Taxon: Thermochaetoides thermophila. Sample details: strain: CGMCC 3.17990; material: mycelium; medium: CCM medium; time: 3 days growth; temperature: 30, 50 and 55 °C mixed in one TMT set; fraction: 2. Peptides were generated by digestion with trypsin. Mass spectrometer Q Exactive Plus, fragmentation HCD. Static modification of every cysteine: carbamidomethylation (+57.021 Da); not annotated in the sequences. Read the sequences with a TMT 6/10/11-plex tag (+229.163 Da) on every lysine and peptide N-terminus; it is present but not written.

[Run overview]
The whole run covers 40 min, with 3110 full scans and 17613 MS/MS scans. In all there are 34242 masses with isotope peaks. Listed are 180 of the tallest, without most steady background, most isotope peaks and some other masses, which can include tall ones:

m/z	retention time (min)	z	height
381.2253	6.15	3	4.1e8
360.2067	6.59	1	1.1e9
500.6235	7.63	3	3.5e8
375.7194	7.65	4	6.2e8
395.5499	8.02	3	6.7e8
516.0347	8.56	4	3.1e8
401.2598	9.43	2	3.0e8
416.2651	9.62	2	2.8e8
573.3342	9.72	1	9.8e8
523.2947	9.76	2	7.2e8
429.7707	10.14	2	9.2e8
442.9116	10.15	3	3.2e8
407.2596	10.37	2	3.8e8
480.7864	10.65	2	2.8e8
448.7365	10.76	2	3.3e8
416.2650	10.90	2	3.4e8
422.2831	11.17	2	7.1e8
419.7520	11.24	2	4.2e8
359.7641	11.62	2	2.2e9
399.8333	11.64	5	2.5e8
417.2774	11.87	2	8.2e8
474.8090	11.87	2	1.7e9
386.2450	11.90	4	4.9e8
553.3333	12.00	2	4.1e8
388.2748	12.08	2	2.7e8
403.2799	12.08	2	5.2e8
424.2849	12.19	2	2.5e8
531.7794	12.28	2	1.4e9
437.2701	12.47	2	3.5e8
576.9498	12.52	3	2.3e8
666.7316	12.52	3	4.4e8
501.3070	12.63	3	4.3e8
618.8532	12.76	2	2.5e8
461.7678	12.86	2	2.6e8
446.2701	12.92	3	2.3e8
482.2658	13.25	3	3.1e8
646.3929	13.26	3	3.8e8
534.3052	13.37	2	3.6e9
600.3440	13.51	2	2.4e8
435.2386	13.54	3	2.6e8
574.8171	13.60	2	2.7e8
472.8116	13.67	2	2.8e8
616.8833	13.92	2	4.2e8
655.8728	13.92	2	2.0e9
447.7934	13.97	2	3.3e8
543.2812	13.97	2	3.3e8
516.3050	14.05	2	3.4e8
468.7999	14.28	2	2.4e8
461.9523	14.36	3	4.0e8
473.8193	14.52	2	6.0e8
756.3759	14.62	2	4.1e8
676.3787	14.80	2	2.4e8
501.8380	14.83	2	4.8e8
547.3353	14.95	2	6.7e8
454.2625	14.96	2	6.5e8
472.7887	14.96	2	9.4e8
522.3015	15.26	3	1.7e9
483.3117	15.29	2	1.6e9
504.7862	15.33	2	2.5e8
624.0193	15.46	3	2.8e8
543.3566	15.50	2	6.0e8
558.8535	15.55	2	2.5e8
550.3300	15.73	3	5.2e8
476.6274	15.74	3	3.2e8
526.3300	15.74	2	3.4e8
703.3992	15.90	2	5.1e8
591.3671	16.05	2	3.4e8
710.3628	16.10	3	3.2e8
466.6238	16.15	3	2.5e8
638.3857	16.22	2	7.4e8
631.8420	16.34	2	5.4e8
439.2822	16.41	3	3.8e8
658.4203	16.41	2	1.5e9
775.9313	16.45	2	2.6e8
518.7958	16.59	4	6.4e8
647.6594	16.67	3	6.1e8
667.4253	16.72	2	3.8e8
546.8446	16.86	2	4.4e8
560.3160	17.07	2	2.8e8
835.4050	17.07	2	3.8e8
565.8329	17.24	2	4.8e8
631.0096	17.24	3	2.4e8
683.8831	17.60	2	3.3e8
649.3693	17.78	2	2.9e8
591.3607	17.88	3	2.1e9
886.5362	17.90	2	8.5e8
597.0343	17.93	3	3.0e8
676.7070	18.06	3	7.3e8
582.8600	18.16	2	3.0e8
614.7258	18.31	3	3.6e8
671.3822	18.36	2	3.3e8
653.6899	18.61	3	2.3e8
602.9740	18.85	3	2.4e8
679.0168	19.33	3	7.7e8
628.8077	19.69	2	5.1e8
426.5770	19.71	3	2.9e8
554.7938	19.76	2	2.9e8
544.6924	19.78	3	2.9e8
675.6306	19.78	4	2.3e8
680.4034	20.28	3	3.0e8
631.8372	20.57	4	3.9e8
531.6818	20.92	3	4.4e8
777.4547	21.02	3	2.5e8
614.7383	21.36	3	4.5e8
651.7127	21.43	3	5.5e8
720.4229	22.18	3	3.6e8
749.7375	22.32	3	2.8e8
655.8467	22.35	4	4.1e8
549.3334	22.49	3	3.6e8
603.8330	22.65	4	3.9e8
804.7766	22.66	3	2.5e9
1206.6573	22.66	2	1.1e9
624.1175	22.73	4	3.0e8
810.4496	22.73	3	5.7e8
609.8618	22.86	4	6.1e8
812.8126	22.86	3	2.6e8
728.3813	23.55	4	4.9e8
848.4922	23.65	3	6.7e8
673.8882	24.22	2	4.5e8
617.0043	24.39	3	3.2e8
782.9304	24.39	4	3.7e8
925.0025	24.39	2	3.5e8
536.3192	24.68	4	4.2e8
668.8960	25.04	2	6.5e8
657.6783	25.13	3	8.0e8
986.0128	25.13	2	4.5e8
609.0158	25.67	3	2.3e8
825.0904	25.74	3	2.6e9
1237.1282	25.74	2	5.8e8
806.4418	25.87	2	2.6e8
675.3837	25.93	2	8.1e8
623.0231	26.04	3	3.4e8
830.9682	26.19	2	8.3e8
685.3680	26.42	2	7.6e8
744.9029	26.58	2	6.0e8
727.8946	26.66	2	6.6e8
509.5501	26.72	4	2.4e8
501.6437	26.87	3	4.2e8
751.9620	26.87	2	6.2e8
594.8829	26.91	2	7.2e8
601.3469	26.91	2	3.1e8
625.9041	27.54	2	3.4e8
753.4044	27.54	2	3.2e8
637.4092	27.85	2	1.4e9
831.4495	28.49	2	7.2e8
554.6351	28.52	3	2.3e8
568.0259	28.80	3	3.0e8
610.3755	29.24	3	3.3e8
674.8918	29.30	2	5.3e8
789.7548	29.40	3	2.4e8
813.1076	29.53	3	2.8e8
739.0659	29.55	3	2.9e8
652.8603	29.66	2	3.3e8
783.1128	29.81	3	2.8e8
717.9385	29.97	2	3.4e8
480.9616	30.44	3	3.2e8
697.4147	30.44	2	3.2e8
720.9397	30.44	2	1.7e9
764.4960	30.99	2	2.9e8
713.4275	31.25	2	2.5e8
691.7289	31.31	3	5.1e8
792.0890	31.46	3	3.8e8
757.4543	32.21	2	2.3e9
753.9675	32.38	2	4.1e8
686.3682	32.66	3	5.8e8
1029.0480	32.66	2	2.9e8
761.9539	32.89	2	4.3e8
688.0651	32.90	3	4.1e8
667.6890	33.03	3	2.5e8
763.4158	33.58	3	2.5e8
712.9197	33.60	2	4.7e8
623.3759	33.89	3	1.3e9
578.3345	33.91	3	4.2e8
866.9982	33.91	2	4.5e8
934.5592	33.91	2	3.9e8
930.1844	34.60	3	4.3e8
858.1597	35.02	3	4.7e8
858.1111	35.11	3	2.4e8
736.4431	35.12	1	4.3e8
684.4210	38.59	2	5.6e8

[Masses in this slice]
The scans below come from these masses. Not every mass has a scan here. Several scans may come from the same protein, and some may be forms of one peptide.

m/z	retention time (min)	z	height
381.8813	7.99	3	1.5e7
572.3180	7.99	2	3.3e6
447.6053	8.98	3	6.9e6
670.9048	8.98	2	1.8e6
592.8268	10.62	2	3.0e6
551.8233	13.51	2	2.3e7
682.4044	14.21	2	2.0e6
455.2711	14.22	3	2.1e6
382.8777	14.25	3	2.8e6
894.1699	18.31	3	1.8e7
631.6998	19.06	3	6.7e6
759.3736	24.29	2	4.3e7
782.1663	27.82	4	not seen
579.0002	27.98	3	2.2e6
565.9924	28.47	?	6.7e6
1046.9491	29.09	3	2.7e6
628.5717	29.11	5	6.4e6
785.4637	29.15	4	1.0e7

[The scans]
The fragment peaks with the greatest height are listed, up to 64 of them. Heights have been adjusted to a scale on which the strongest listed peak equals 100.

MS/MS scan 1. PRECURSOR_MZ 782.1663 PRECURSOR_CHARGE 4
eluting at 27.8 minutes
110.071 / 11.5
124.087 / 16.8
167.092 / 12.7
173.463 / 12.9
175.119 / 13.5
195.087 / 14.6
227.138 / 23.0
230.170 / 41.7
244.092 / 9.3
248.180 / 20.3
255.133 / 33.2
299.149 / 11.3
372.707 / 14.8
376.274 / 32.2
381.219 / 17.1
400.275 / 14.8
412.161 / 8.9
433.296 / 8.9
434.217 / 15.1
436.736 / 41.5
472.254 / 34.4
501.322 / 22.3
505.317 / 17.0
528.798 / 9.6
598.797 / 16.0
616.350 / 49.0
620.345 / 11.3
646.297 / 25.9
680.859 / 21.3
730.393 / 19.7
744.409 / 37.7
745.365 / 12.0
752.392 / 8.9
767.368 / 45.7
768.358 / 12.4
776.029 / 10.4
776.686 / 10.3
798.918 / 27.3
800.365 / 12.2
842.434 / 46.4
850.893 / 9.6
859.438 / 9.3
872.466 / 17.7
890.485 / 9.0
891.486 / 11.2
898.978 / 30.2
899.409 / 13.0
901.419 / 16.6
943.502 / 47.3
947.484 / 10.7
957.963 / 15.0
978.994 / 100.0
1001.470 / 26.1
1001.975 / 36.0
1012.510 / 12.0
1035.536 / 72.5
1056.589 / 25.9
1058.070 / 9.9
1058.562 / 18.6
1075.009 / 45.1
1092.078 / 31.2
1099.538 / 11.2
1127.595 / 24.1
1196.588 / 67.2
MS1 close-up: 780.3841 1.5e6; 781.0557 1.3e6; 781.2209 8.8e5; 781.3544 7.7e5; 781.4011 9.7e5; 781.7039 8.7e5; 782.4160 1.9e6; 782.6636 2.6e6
Assigned peaks: {"978.99": "y14++", "1035.54": "y15++", "616.35": "b4+", "943.50": "b7+", "842.43": "y12++", "230.17": "tag ion", "744.41": "b5+", "1092.08": "y16++", "898.98": "y13++", "798.92": "y11++", "646.30": "y5+", "1056.59": "b8+", "1127.60": "y17++", "501.32": "b3+", "680.86": "y9++", "730.39": "y10++", "872.47": "b6+", "434.22": "y3+", "400.28": "b2+", "175.12": "y1+", "745.37": "y6+", "110.07": "Imm-H", "244.09": "internal DQ"}
Sequence: GLTDQQALICISHVKEEVPDCVR [99%]
Source protein: Putative ABC transporter protein (CTHT_0039540, G0S4B1, Chaetomium thermophilum)

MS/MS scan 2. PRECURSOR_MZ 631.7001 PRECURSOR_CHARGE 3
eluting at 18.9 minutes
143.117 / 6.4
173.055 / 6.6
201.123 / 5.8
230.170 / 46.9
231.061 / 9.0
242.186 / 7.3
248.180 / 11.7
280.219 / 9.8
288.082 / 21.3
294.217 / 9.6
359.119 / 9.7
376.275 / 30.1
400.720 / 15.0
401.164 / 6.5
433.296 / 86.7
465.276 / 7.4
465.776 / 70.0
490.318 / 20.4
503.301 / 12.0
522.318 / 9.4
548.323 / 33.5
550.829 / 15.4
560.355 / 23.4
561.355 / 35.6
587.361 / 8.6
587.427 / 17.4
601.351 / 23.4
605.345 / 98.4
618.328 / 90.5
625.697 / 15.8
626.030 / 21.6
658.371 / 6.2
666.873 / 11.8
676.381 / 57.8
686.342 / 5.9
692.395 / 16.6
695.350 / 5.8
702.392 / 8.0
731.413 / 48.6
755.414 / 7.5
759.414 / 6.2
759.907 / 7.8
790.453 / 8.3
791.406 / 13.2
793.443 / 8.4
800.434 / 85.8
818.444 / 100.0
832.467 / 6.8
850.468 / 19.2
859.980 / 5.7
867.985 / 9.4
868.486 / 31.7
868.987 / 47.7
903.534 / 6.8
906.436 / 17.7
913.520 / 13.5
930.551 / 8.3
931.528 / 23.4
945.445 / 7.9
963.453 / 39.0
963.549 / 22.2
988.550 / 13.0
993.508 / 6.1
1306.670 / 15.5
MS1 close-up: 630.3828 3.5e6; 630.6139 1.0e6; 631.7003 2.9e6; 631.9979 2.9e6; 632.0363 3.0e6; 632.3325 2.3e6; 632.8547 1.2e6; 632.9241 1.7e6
Assigned peaks: {"465.78": "b4++", "230.17": "tag ion", "561.36": "y3+", "376.28": "y1+", "601.35": "b7++", "963.55": "y7+", "626.03": "precursor-NH3+++", "490.32": "y2+", "850.47": "y6+", "587.43": "b1+", "692.40": "y4+", "625.70": "precursor-H2O+++", "1306.67": "y10+", "550.83": "b6++", "913.52": "b4-NH3+", "666.87": "b8++", "294.22": "b1++", "522.32": "b5++", "793.44": "y5+", "930.55": "b4+", "702.39": "b9++", "759.41": "b10++"}
Sequence: KPMDLGTMANK [99%]
Source protein: Uncharacterized protein (CTHT_0000880, G0RYX1, Chaetomium thermophilum)

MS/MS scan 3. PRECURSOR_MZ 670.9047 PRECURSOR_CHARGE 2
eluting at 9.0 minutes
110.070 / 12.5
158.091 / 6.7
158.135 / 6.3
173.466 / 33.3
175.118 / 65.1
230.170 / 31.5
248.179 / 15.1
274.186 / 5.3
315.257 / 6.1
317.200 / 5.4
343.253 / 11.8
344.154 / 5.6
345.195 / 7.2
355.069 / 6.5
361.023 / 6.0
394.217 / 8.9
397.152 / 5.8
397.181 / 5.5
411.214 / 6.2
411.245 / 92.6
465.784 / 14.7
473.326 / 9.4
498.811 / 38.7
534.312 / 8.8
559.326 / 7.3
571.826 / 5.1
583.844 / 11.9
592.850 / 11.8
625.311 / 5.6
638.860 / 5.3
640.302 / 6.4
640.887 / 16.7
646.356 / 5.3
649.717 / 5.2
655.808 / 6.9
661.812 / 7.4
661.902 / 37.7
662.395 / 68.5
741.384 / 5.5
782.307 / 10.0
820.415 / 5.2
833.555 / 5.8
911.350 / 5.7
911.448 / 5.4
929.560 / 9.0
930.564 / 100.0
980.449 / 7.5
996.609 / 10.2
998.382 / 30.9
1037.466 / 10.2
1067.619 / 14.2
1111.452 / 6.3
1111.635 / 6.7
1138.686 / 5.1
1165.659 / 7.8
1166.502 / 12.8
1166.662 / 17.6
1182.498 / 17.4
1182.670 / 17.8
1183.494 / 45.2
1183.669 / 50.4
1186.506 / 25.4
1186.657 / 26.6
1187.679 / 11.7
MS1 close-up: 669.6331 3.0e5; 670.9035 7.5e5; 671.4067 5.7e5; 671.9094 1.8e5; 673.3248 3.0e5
Assigned peaks: {"930.56": "b4+", "411.25": "y3+", "662.40": "precursor-NH3++", "175.12": "y1+", "498.81": "y6++", "661.90": "precursor-H2O++", "230.17": "tag ion", "465.78": "b4++", "1067.62": "b5+", "110.07": "Imm-H", "583.84": "b6++", "996.61": "y6+", "394.22": "y3-NH3+", "534.31": "b5++", "345.20": "b1+", "158.09": "y1-NH3+", "317.20": "a1+", "274.19": "y2+"}
Sequence: DKLDHVR [65%]
Source protein: Alpha,alpha-trehalose phosphate synthase subunit-like protein (CTHT_0055710, G0SC30, Chaetomium thermophilum), if the peptide is right

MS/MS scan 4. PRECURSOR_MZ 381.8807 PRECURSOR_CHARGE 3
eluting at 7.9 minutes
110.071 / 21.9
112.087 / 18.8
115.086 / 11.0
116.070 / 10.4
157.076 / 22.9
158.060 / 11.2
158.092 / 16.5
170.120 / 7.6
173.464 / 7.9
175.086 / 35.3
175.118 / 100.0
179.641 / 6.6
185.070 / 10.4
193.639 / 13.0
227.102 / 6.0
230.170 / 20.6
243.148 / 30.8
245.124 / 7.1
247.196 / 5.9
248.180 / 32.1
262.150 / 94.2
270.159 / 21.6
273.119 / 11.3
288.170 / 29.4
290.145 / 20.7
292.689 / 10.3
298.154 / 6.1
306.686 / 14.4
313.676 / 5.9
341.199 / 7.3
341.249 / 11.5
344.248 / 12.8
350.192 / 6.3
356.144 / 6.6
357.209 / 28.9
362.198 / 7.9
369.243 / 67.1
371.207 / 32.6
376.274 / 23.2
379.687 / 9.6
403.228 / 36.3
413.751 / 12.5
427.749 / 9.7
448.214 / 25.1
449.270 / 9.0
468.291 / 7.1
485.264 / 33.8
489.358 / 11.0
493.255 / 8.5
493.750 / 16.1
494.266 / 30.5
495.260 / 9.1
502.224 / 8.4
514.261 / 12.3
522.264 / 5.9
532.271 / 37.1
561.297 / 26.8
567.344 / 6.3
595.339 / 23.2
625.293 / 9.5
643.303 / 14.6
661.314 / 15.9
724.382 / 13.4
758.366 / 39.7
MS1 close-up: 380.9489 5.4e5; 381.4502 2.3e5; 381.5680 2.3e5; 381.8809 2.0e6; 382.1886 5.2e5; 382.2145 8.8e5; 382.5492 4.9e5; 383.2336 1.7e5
Assigned peaks: {"175.12": "y1+", "758.37": "y6+", "532.27": "y4+", "403.23": "y3+", "485.26": "b6++", "371.21": "b4++", "595.34": "b3-NH3+", "290.15": "y2+", "230.17": "tag ion", "112.09": "Imm-R-NH3", "158.09": "y1-NH3+", "661.31": "y5+", "643.30": "y5-H2O+", "306.69": "b3++", "724.38": "b4-NH3+", "193.64": "b1++", "514.26": "y4-H2O+", "273.12": "y2-NH3+", "427.75": "b5++", "379.69": "y6++", "362.20": "b4-H2O++", "356.14": "internal PEE"}
Sequence: RPEELDR [99%]
Source protein: Alpha,alpha-trehalose phosphate synthase subunit-like protein (CTHT_0055710, G0SC30, Chaetomium thermophilum)

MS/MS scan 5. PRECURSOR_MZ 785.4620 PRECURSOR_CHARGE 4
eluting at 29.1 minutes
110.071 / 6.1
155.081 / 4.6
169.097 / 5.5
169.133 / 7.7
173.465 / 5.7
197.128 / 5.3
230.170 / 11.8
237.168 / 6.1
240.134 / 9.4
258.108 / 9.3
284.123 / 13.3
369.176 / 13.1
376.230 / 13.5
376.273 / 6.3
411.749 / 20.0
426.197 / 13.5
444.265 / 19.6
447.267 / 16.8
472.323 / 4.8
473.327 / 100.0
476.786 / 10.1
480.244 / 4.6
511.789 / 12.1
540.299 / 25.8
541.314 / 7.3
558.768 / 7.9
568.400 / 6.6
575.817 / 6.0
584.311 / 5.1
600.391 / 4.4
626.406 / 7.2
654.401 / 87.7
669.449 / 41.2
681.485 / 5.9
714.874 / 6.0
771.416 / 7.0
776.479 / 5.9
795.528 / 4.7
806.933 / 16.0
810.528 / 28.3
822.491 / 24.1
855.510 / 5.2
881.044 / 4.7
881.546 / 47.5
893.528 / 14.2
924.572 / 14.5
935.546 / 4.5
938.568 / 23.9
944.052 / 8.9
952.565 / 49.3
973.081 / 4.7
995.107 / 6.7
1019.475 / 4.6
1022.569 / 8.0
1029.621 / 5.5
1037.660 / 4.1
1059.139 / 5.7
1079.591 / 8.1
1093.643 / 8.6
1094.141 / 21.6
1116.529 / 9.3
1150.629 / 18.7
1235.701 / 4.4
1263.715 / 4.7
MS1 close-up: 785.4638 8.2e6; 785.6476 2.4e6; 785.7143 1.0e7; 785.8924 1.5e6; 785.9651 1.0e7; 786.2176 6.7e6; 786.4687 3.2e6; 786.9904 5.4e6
Assigned peaks: {"473.33": "y2+", "654.40": "b4+", "952.57": "y7+", "881.55": "y12++", "669.45": "y4+", "810.53": "internal PIKLE", "822.49": "b6+", "938.57": "y13++", "1094.14": "b17++", "444.27": "b2+", "1150.63": "b10+", "893.53": "b7+", "426.20": "internal PAAEG", "284.12": "internal EPG", "369.18": "internal PAAE", "230.17": "tag ion", "476.79": "y7++", "240.13": "internal PAA", "258.11": "internal AEG", "1079.59": "b9+", "1022.57": "b8+", "169.13": "internal PV-CO", "541.31": "b3+", "626.41": "a4+", "995.11": "y14++", "568.40": "internal PIK", "376.27": "y1+", "237.17": "y2++", "776.48": "y10++", "681.49": "internal PIKL", "1059.14": "y16++", "1029.62": "b16++", "169.10": "internal PA", "197.13": "internal PV", "855.51": "y6+", "1263.72": "b11+", "973.08": "b15++", "480.24": "internal PGEPV", "155.08": "internal PG", "935.55": "y7-NH3+", "1235.70": "b20++", "600.39": "internal KLE"}
Sequence: VDPLPAAEGALNPIKLEPGEPVPK [99%]
Source protein: AMP-activated protein kinase glycogen-binding domain-containing protein (CTHT_0046280, G0S9L1, Chaetomium thermophilum)

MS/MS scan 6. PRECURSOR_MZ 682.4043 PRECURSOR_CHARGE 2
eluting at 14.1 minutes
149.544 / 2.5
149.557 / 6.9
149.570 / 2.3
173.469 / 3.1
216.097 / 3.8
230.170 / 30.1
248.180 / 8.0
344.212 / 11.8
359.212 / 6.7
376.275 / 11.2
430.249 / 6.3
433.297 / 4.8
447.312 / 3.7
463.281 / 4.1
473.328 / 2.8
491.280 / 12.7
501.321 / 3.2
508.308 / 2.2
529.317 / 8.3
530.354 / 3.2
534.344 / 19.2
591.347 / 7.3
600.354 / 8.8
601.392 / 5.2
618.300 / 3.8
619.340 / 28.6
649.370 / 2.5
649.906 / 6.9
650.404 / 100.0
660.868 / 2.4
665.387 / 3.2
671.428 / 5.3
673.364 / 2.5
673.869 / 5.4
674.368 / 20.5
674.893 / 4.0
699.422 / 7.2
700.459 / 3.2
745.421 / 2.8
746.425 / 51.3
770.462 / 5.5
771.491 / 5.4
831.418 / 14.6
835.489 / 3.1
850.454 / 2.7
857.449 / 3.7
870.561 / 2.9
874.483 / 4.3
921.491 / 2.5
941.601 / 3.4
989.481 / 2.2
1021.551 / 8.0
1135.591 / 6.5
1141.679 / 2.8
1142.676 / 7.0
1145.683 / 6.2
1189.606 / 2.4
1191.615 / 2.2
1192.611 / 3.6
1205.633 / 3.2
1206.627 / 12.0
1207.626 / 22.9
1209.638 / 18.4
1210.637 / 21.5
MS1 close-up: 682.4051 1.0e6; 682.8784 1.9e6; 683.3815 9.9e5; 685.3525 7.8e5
Assigned peaks: {"650.40": "precursor-CH4SO++", "230.17": "tag ion", "376.28": "y1+", "600.35": "b4+", "529.32": "b3+", "699.42": "b5+", "359.21": "b1+", "430.25": "b2+", "770.46": "b6+", "771.49": "y6-CH4SO+", "671.43": "a5+", "447.31": "y2+", "941.60": "y8-CH4SO+", "501.32": "a3+", "665.39": "y4+", "835.49": "y6+", "870.56": "y7-CH4SO+"}
Sequence: EAVAVAM[+15.9949]AK [90%]
Source protein: Uncharacterized protein (CTHT_0001800, G0RZ59, Chaetomium thermophilum)
Further peaks fit a co-eluting peptide: NFQPDTGK (2+), giving y2+ 433.30, b2+ 491.28, y3+ 534.34, b3+ 619.34, y4+ 649.37, y5+ 746.43, b5+ 831.42, y6+ 874.48, b7+ 989.48, y7+ 1021.55

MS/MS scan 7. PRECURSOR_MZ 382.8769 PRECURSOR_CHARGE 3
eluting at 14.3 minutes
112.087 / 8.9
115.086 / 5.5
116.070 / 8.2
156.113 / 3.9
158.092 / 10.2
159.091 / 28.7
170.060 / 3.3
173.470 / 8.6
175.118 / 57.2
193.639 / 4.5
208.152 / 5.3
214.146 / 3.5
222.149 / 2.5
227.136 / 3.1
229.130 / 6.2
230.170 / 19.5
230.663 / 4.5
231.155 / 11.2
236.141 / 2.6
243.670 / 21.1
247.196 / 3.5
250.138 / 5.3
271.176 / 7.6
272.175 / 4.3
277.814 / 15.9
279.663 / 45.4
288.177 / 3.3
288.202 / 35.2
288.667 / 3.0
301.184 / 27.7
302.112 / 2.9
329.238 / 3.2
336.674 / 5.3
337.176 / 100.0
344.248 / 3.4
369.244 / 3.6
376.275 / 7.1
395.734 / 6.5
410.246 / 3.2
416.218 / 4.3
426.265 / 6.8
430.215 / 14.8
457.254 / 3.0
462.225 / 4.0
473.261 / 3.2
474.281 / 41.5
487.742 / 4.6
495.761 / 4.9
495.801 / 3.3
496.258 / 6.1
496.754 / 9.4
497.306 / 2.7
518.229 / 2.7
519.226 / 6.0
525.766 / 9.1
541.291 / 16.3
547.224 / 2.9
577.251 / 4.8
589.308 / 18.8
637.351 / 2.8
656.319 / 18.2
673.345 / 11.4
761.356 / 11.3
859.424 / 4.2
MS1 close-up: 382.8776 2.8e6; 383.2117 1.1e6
Assigned peaks: {"337.18": "b4++", "175.12": "y1+", "279.66": "b3++", "474.28": "y3+", "288.20": "y2+", "159.09": "Imm-W", "230.17": "tag ion", "589.31": "y4+", "656.32": "b4-NH3+", "541.29": "b3-NH3+", "430.22": "b5++", "673.35": "b4+", "761.36": "y6+", "158.09": "y1-NH3+", "112.09": "Imm-R-NH3", "271.18": "y2-NH3+", "426.27": "b2-NH3+", "229.13": "y3-NH3++", "193.64": "b1++", "859.42": "b5+", "457.25": "y3-NH3+", "302.11": "internal DW", "222.15": "b2++"}
Sequence: RGDDWLR [99%]
Source protein: FAD dependent oxidoreductase domain-containing protein (CTHT_0012350, G0S150, Chaetomium thermophilum)

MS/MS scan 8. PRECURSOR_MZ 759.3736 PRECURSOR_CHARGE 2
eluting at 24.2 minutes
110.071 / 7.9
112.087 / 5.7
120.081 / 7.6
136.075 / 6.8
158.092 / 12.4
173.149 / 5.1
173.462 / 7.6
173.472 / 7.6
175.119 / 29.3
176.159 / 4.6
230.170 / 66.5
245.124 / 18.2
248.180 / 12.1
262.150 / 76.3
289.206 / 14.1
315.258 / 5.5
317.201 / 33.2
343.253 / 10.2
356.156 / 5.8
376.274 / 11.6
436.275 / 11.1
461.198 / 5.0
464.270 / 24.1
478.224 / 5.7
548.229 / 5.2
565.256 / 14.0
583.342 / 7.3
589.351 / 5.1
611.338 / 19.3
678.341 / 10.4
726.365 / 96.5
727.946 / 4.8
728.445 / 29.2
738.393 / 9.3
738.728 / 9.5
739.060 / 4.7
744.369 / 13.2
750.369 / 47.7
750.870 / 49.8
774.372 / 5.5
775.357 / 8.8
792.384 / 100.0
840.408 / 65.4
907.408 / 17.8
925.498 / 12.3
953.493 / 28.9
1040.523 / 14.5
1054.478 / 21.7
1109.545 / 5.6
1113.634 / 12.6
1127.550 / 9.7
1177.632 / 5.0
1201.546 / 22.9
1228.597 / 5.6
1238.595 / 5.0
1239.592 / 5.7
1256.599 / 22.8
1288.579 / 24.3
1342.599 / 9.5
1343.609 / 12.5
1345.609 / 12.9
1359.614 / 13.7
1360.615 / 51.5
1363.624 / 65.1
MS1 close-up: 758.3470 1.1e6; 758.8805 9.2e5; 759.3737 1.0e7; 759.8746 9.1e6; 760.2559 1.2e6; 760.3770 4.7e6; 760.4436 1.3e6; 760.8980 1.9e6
Assigned peaks: {"792.38": "y7+", "726.37": "b4+", "262.15": "y2+", "230.17": "tag ion", "840.41": "b5+", "750.87": "precursor-H2O++ isotope", "750.37": "precursor-H2O++", "317.20": "b1+", "175.12": "y1+", "953.49": "b6+", "464.27": "b2+", "1201.55": "y10+", "1256.60": "b9+", "1054.48": "y9+", "611.34": "b3+", "245.12": "y2-NH3+", "907.41": "y8+", "1040.52": "b7+", "289.21": "a1+", "565.26": "y5+", "158.09": "y1-NH3+", "925.50": "a6+", "436.28": "a2+", "678.34": "y6+", "1127.55": "b8+", "775.36": "y7-NH3+", "120.08": "Imm-F", "583.34": "a3+", "112.09": "Imm-R-NH3", "1239.59": "b9-H2O+ isotope", "478.22": "y4+", "1109.55": "b8-H2O+", "1228.60": "a9+", "774.37": "y7-H2O+", "548.23": "y5-NH3+", "461.20": "y4-NH3+", "1238.60": "b9-H2O+"}
Sequence: SFFDNISSESR [99%]
Source protein: Uncharacterized protein (CTHT_0001800, G0RZ59, Chaetomium thermophilum)

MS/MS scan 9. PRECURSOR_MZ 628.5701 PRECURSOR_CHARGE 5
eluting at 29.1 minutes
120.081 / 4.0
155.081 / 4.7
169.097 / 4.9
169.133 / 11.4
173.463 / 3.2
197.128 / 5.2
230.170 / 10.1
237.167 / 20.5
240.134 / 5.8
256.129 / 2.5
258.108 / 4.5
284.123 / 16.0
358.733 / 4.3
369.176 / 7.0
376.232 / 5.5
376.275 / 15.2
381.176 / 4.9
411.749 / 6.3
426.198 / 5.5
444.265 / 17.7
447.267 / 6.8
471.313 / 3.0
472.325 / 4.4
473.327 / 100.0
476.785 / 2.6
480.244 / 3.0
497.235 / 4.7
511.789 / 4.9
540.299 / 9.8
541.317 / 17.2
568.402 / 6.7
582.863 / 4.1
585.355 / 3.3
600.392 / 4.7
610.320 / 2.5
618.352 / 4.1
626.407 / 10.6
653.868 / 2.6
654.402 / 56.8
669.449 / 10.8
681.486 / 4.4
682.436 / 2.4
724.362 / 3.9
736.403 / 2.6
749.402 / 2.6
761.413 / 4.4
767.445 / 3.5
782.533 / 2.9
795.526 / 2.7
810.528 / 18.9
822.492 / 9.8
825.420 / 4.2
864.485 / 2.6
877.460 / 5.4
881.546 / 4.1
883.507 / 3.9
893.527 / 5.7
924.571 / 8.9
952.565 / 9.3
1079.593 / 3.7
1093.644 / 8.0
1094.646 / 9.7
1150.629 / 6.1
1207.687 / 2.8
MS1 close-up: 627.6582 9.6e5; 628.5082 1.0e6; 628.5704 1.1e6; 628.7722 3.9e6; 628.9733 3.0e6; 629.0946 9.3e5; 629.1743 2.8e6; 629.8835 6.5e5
Same neutral mass as scan 5, in a different charge state and at about the same time. Shared peaks include that scan's b10+, y1+, y2+, y2++, y4+, y7+, y7++ and y12++.
Assigned peaks: {"473.33": "y2+", "654.40": "b4+", "237.17": "y2++", "810.53": "internal PIKLE", "444.27": "b2+", "541.32": "b3+", "284.12": "internal EPG", "376.28": "y1+", "169.13": "internal PV-CO", "669.45": "y4+", "626.41": "a4+", "230.17": "tag ion", "822.49": "b6+", "952.57": "y7+", "369.18": "internal PAAE", "568.40": "internal PIK", "1150.63": "b10+", "240.13": "internal PAA", "893.53": "b7+", "426.20": "internal PAAEG", "197.13": "internal PV", "381.18": "internal PGEP", "169.10": "internal PA", "497.24": "internal PAAEGA", "155.08": "internal PG", "600.39": "internal KLE", "258.11": "internal AEG", "681.49": "internal PIKL", "881.55": "y12++", "1079.59": "b9+", "480.24": "internal PGEPV", "476.79": "y7++"}
Sequence: VDPLPAAEGALNPIKLEPGEPVPK [99%]
Source protein: AMP-activated protein kinase glycogen-binding domain-containing protein (CTHT_0046280, G0S9L1, Chaetomium thermophilum)

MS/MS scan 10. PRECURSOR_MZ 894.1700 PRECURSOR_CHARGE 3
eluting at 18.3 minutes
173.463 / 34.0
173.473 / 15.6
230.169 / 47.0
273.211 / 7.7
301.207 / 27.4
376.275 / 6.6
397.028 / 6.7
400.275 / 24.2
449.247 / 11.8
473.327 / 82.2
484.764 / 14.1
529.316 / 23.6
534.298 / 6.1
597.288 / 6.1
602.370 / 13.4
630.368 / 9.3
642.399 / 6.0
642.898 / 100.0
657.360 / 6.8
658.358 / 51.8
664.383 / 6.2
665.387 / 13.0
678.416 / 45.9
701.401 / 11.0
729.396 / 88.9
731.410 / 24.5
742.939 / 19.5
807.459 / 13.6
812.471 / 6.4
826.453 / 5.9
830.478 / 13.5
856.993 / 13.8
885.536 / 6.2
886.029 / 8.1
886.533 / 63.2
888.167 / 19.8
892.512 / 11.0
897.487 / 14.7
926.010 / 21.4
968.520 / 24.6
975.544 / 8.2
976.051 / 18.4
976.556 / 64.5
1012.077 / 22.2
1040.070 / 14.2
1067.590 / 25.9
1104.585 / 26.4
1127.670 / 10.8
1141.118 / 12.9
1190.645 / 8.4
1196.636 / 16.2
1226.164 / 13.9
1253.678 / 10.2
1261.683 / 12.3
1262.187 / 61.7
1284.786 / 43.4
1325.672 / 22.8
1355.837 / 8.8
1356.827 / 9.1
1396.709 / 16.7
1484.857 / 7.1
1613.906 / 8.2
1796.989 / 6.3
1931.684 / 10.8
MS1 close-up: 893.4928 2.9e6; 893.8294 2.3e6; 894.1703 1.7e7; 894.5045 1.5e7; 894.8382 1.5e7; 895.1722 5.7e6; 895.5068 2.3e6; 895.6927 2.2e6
Assigned peaks: {"642.90": "y7++", "729.40": "b5+", "473.33": "y2+", "976.56": "y14++", "658.36": "b4+", "230.17": "tag ion", "678.42": "y8++", "1284.79": "y7+", "301.21": "b1+", "1104.59": "b17++", "1067.59": "b9+", "968.52": "b8+", "731.41": "y4+", "400.28": "b2+", "529.32": "b3+", "1325.67": "b11+", "1012.08": "y15++", "926.01": "b14++", "888.17": "precursor-H2O+++", "742.94": "y9++", "976.05": "b15++ isotope", "1396.71": "b12+", "1196.64": "b10+", "897.49": "b7+", "1040.07": "b16++", "856.99": "y11++", "807.46": "y10++", "830.48": "y5+", "602.37": "y3+", "1141.12": "y17++", "701.40": "a5+", "892.51": "y12++", "630.37": "a4+", "1355.84": "y8+", "1190.65": "y18++", "975.54": "b15++", "1613.91": "y10+", "273.21": "a1+", "1484.86": "y9+", "376.28": "y1+", "812.47": "y5-H2O+", "597.29": "internal PAAVEE", "826.45": "b6+"}
Sequence: AVEEAPAAVEEAPKVEEPK [99%]
Source protein: AMP-activated protein kinase glycogen-binding domain-containing protein (CTHT_0046280, G0S9L1, Chaetomium thermophilum)

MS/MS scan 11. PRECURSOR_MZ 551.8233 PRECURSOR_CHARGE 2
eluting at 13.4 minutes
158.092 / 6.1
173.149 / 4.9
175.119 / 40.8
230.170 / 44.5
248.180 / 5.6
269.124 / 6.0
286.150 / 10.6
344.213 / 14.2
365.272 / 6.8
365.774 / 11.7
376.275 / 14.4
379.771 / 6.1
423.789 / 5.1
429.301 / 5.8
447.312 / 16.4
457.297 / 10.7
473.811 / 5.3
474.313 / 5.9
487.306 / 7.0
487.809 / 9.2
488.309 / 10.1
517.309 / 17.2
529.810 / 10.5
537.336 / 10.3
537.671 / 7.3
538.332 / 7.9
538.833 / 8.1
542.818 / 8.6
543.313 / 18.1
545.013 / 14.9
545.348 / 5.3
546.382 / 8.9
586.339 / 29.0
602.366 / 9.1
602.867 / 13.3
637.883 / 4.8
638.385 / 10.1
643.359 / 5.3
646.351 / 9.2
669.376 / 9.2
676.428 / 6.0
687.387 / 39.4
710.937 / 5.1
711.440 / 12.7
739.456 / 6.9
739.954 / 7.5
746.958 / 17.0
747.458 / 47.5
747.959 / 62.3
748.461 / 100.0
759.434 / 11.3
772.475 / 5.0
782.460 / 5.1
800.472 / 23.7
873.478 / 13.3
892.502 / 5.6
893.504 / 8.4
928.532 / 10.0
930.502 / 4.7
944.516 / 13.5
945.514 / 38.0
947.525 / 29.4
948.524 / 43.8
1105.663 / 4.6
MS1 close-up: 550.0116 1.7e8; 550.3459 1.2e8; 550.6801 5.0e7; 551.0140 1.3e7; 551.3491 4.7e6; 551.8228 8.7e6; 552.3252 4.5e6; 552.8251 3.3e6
Assigned peaks: {"230.17": "tag ion", "175.12": "y1+", "687.39": "b4+", "586.34": "b3+", "800.47": "b5+", "543.31": "precursor-NH3++", "517.31": "y4+", "344.21": "b1+", "759.43": "y6+", "457.30": "b2+", "286.15": "y2-NH3+", "928.53": "b6+", "646.35": "y5+", "669.38": "b4-H2O+", "542.82": "precursor-H2O++", "158.09": "y1-NH3+", "429.30": "a2+", "782.46": "b5-H2O+", "772.48": "a5+"}
Sequence: NIETLQR [99%]
Source protein: Uncharacterized protein (CTHT_0064370, G0SEN4, Chaetomium thermophilum)

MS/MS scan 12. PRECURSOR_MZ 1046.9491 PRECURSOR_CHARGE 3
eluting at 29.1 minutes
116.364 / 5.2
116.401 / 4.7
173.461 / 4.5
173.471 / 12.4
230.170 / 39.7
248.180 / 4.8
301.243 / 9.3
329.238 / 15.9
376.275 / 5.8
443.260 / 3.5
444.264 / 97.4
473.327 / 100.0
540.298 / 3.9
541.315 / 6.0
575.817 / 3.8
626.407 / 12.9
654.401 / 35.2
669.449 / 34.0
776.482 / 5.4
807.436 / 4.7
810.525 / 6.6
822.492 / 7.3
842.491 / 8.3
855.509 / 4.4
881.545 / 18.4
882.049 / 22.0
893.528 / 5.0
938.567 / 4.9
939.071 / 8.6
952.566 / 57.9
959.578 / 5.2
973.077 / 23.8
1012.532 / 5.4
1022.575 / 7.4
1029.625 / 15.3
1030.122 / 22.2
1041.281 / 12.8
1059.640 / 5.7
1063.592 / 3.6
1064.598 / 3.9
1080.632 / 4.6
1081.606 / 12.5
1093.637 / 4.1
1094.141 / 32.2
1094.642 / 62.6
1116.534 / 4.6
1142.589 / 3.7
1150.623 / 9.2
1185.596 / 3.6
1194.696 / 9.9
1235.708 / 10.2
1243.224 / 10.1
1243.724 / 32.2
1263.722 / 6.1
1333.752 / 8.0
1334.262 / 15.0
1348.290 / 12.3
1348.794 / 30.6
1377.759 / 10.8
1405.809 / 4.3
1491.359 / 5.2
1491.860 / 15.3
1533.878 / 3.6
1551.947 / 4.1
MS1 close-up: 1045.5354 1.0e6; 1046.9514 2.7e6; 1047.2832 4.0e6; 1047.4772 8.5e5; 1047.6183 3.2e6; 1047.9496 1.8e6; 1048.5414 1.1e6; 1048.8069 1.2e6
The same neutral mass as scan 5, in a different charge state and at about the same time. Recurring here: that scan's y1+, y2+, y4+, y6+, y7+, y10++, y12++ and y13++.
Assigned peaks: {"473.33": "y2+", "444.26": "b2+", "1094.64": "b17++ isotope", "952.57": "y7+", "230.17": "tag ion", "654.40": "b4+", "669.45": "y4+", "1094.14": "b17++", "1348.79": "y22++ isotope", "973.08": "b15++", "1030.12": "b16++ isotope", "882.05": "y12++ isotope", "881.55": "y12++", "329.24": "b1+", "1029.63": "b16++", "1334.26": "b22++ isotope", "626.41": "a4+", "1041.28": "precursor-NH3+++", "1081.61": "y8+", "1348.29": "y22++", "1377.76": "b12+", "1235.71": "b20++", "1243.22": "y20++", "1194.70": "y9+", "301.24": "a1+", "1150.62": "b10+", "939.07": "y13++ isotope", "1333.75": "b22++", "1022.58": "b8+", "822.49": "b6+", "810.53": "internal PIKLE", "1263.72": "b11+", "541.32": "b3+", "376.28": "y1+", "776.48": "y10++", "893.53": "b7+", "938.57": "y13++", "855.51": "y6+", "1405.81": "y23++", "1551.95": "y10+", "1064.60": "y8-H2O+ isotope", "1063.59": "y8-H2O+"}
Sequence: VDPLPAAEGALNPIKLEPGEPVPK [99%]
Source protein: AMP-activated protein kinase glycogen-binding domain-containing protein (CTHT_0046280, G0S9L1, Chaetomium thermophilum)

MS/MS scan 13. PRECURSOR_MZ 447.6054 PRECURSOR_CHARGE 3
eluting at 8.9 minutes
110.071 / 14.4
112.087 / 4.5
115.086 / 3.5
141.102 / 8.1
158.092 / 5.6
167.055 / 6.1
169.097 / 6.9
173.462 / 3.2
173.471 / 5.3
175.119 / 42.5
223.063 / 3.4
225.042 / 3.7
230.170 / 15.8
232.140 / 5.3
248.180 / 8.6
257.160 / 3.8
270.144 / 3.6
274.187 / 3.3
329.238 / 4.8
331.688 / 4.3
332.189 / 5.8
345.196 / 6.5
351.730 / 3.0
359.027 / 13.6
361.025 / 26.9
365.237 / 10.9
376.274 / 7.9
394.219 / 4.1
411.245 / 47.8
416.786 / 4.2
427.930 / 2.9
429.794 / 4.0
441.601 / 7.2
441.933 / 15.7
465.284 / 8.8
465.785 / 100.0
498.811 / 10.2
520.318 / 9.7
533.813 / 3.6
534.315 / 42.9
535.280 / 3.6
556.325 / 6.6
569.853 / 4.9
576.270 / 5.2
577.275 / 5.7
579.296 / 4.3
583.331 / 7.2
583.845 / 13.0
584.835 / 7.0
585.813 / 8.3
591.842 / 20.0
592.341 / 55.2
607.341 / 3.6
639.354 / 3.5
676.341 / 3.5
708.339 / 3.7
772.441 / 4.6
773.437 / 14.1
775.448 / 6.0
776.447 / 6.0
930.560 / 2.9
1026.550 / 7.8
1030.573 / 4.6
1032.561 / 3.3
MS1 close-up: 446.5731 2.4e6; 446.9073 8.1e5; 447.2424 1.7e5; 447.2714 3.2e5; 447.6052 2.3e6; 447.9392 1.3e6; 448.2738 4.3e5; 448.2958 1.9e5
Assigned peaks: {"465.79": "b4++", "411.25": "y3+", "534.32": "b5++", "175.12": "y1+", "230.17": "tag ion", "441.93": "precursor-NH3+++", "110.07": "Imm-H", "583.85": "b6++", "498.81": "y6++", "441.60": "precursor-H2O+++", "345.20": "b1+", "158.09": "y1-NH3+", "112.09": "Imm-R-NH3", "394.22": "y3-NH3+", "257.16": "y2-NH3+", "639.35": "y5+", "274.19": "y2+", "351.73": "b2++", "930.56": "b4+"}
Sequence: DKLDHVR [98%]
Source protein: Alpha,alpha-trehalose phosphate synthase subunit-like protein (CTHT_0055710, G0SC30, Chaetomium thermophilum)

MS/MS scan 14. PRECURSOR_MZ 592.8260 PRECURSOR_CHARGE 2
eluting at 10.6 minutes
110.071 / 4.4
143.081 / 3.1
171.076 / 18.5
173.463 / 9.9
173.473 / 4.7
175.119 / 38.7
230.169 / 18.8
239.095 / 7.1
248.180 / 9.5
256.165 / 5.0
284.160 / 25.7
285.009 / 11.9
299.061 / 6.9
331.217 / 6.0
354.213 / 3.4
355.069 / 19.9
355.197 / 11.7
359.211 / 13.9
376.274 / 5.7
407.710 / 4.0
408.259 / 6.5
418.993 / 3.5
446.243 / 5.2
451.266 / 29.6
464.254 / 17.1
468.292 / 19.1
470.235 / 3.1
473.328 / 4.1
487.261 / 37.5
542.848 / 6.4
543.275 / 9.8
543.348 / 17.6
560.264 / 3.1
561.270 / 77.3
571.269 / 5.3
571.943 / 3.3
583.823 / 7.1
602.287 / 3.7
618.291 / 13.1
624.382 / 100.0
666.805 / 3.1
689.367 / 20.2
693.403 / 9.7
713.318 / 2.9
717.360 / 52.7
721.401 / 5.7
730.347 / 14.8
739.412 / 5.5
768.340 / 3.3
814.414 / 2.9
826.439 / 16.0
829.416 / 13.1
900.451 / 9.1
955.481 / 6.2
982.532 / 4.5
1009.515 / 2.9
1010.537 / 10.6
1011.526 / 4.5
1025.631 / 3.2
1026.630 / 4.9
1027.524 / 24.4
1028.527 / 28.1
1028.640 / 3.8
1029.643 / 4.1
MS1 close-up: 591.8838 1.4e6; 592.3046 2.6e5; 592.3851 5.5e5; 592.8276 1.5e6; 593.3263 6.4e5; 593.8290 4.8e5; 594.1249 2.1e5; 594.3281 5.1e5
Assigned peaks: {"624.38": "y6+", "561.27": "b3+", "717.36": "b5+", "175.12": "y1+", "451.27": "y4-NH3+", "689.37": "a5+", "468.29": "y4+", "230.17": "tag ion", "826.44": "y8+", "359.21": "b1+", "618.29": "b4+", "1010.54": "b8+", "583.82": "precursor-H2O++", "331.22": "a1+", "739.41": "y7+", "446.24": "b2+", "982.53": "a8+", "354.21": "y3-NH3+", "814.41": "b6+"}
Sequence: ESN[+0.9840]GVPPVR [99%]
Source protein: Uncharacterized protein (CTHT_0000880, G0RYX1, Chaetomium thermophilum)

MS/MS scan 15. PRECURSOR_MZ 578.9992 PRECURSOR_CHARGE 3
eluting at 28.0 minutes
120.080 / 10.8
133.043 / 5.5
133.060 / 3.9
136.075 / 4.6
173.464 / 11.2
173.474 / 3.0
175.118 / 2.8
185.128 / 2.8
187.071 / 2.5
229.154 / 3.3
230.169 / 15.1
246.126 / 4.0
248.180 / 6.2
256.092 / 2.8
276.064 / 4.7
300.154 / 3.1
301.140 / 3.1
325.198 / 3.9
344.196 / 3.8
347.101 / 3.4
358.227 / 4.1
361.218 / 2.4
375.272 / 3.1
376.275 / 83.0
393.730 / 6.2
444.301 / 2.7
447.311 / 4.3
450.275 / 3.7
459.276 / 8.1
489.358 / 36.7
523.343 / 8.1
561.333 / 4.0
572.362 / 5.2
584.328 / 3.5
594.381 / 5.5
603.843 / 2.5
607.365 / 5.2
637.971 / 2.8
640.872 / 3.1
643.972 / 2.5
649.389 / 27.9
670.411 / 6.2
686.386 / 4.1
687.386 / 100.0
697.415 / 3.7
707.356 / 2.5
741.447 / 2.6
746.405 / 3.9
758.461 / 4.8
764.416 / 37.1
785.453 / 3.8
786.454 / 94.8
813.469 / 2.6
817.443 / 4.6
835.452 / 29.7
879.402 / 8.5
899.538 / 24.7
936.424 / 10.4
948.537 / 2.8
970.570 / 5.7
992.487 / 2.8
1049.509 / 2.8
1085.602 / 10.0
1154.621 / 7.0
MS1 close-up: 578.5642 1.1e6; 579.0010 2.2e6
Assigned peaks: {"687.39": "b4+", "786.45": "b5+", "376.28": "y1+", "764.42": "y4+", "489.36": "y2+", "835.45": "y5+", "649.39": "y3+", "899.54": "b6+", "230.17": "tag ion", "1085.60": "b8+", "459.28": "b2+", "970.57": "b7+", "133.04": "Imm-C(cam)", "572.36": "b3+", "758.46": "a5+", "276.06": "internal DC", "817.44": "y5-H2O+", "358.23": "b1+", "746.41": "y4-H2O+", "325.20": "y3++", "347.10": "internal ADC", "300.15": "internal LAD", "185.13": "internal LA", "948.54": "y6+", "187.07": "internal AD"}
Sequence: QTLDVLADCIK via the M+1 peak [99%]
Source protein: Uncharacterized protein (CTHT_0024470, G0S5E0, Chaetomium thermophilum)

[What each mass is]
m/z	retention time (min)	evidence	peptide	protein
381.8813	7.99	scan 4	RPEELDR	Alpha,alpha-trehalose phosphate synthase subunit-like protein (G0SC30)
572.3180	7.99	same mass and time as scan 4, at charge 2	RPEELDR	Alpha,alpha-trehalose phosphate synthase subunit-like protein (G0SC30)
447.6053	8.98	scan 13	DKLDHVR	Alpha,alpha-trehalose phosphate synthase subunit-like protein (G0SC30)
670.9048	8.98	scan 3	DKLDHVR (uncertain)	Alpha,alpha-trehalose phosphate synthase subunit-like protein (G0SC30), if the peptide is right
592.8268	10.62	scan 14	ESN[+0.9840]GVPPVR	Uncharacterized protein (G0RYX1)
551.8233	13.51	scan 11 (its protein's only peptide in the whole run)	NIETLQR	Uncharacterized protein (G0SEN4) (rests on one peptide)
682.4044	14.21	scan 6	EAVAVAM[+15.9949]AK	Uncharacterized protein (G0RZ59)
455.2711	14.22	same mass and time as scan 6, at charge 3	EAVAVAM[+15.9949]AK	Uncharacterized protein (G0RZ59)
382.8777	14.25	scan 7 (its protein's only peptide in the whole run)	RGDDWLR	FAD dependent oxidoreductase domain-containing protein (G0S150) (rests on one peptide)
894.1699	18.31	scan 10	AVEEAPAAVEEAPKVEEPK	AMP-activated protein kinase glycogen-binding domain-containing protein (G0S9L1)
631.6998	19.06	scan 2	KPMDLGTMANK	Uncharacterized protein (G0RYX1)
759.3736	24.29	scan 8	SFFDNISSESR	Uncharacterized protein (G0RZ59)
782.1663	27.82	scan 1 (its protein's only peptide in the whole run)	GLTDQQALICISHVKEEVPDCVR	Putative ABC transporter protein (G0S4B1) (rests on one peptide)
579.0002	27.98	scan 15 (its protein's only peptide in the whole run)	QTLDVLADCIK via the M+1 peak	Uncharacterized protein (G0S5E0) (rests on one peptide)
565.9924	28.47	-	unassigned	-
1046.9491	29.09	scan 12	VDPLPAAEGALNPIKLEPGEPVPK	AMP-activated protein kinase glycogen-binding domain-containing protein (G0S9L1)
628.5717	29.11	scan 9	VDPLPAAEGALNPIKLEPGEPVPK	AMP-activated protein kinase glycogen-binding domain-containing protein (G0S9L1)
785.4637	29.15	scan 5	VDPLPAAEGALNPIKLEPGEPVPK	AMP-activated protein kinase glycogen-binding domain-containing protein (G0S9L1)

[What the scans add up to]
- Scans 2 and 14: 2 peptides of Uncharacterized protein (CTHT_0000880, G0RYX1, Chaetomium thermophilum). These scans cover residues 435-443 and 521-531 of its 887 residues.
- Scans 4 and 13: 2 peptides of Alpha,alpha-trehalose phosphate synthase subunit-like protein (CTHT_0055710, G0SC30, Chaetomium thermophilum). These scans cover residues 421-427 and 693-699 of its 905 residues. Scan 3 may belong here too.
- Scans 5, 9, 10 and 12: 2 peptides of AMP-activated protein kinase glycogen-binding domain-containing protein (CTHT_0046280, G0S9L1, Chaetomium thermophilum). These scans cover residues 265-288 and 823-841 of its 972 residues.
- Scans 6 and 8: 2 peptides of Uncharacterized protein (CTHT_0001800, G0RZ59, Chaetomium thermophilum). These scans cover residues 380-388 and 503-513 of its 588 residues.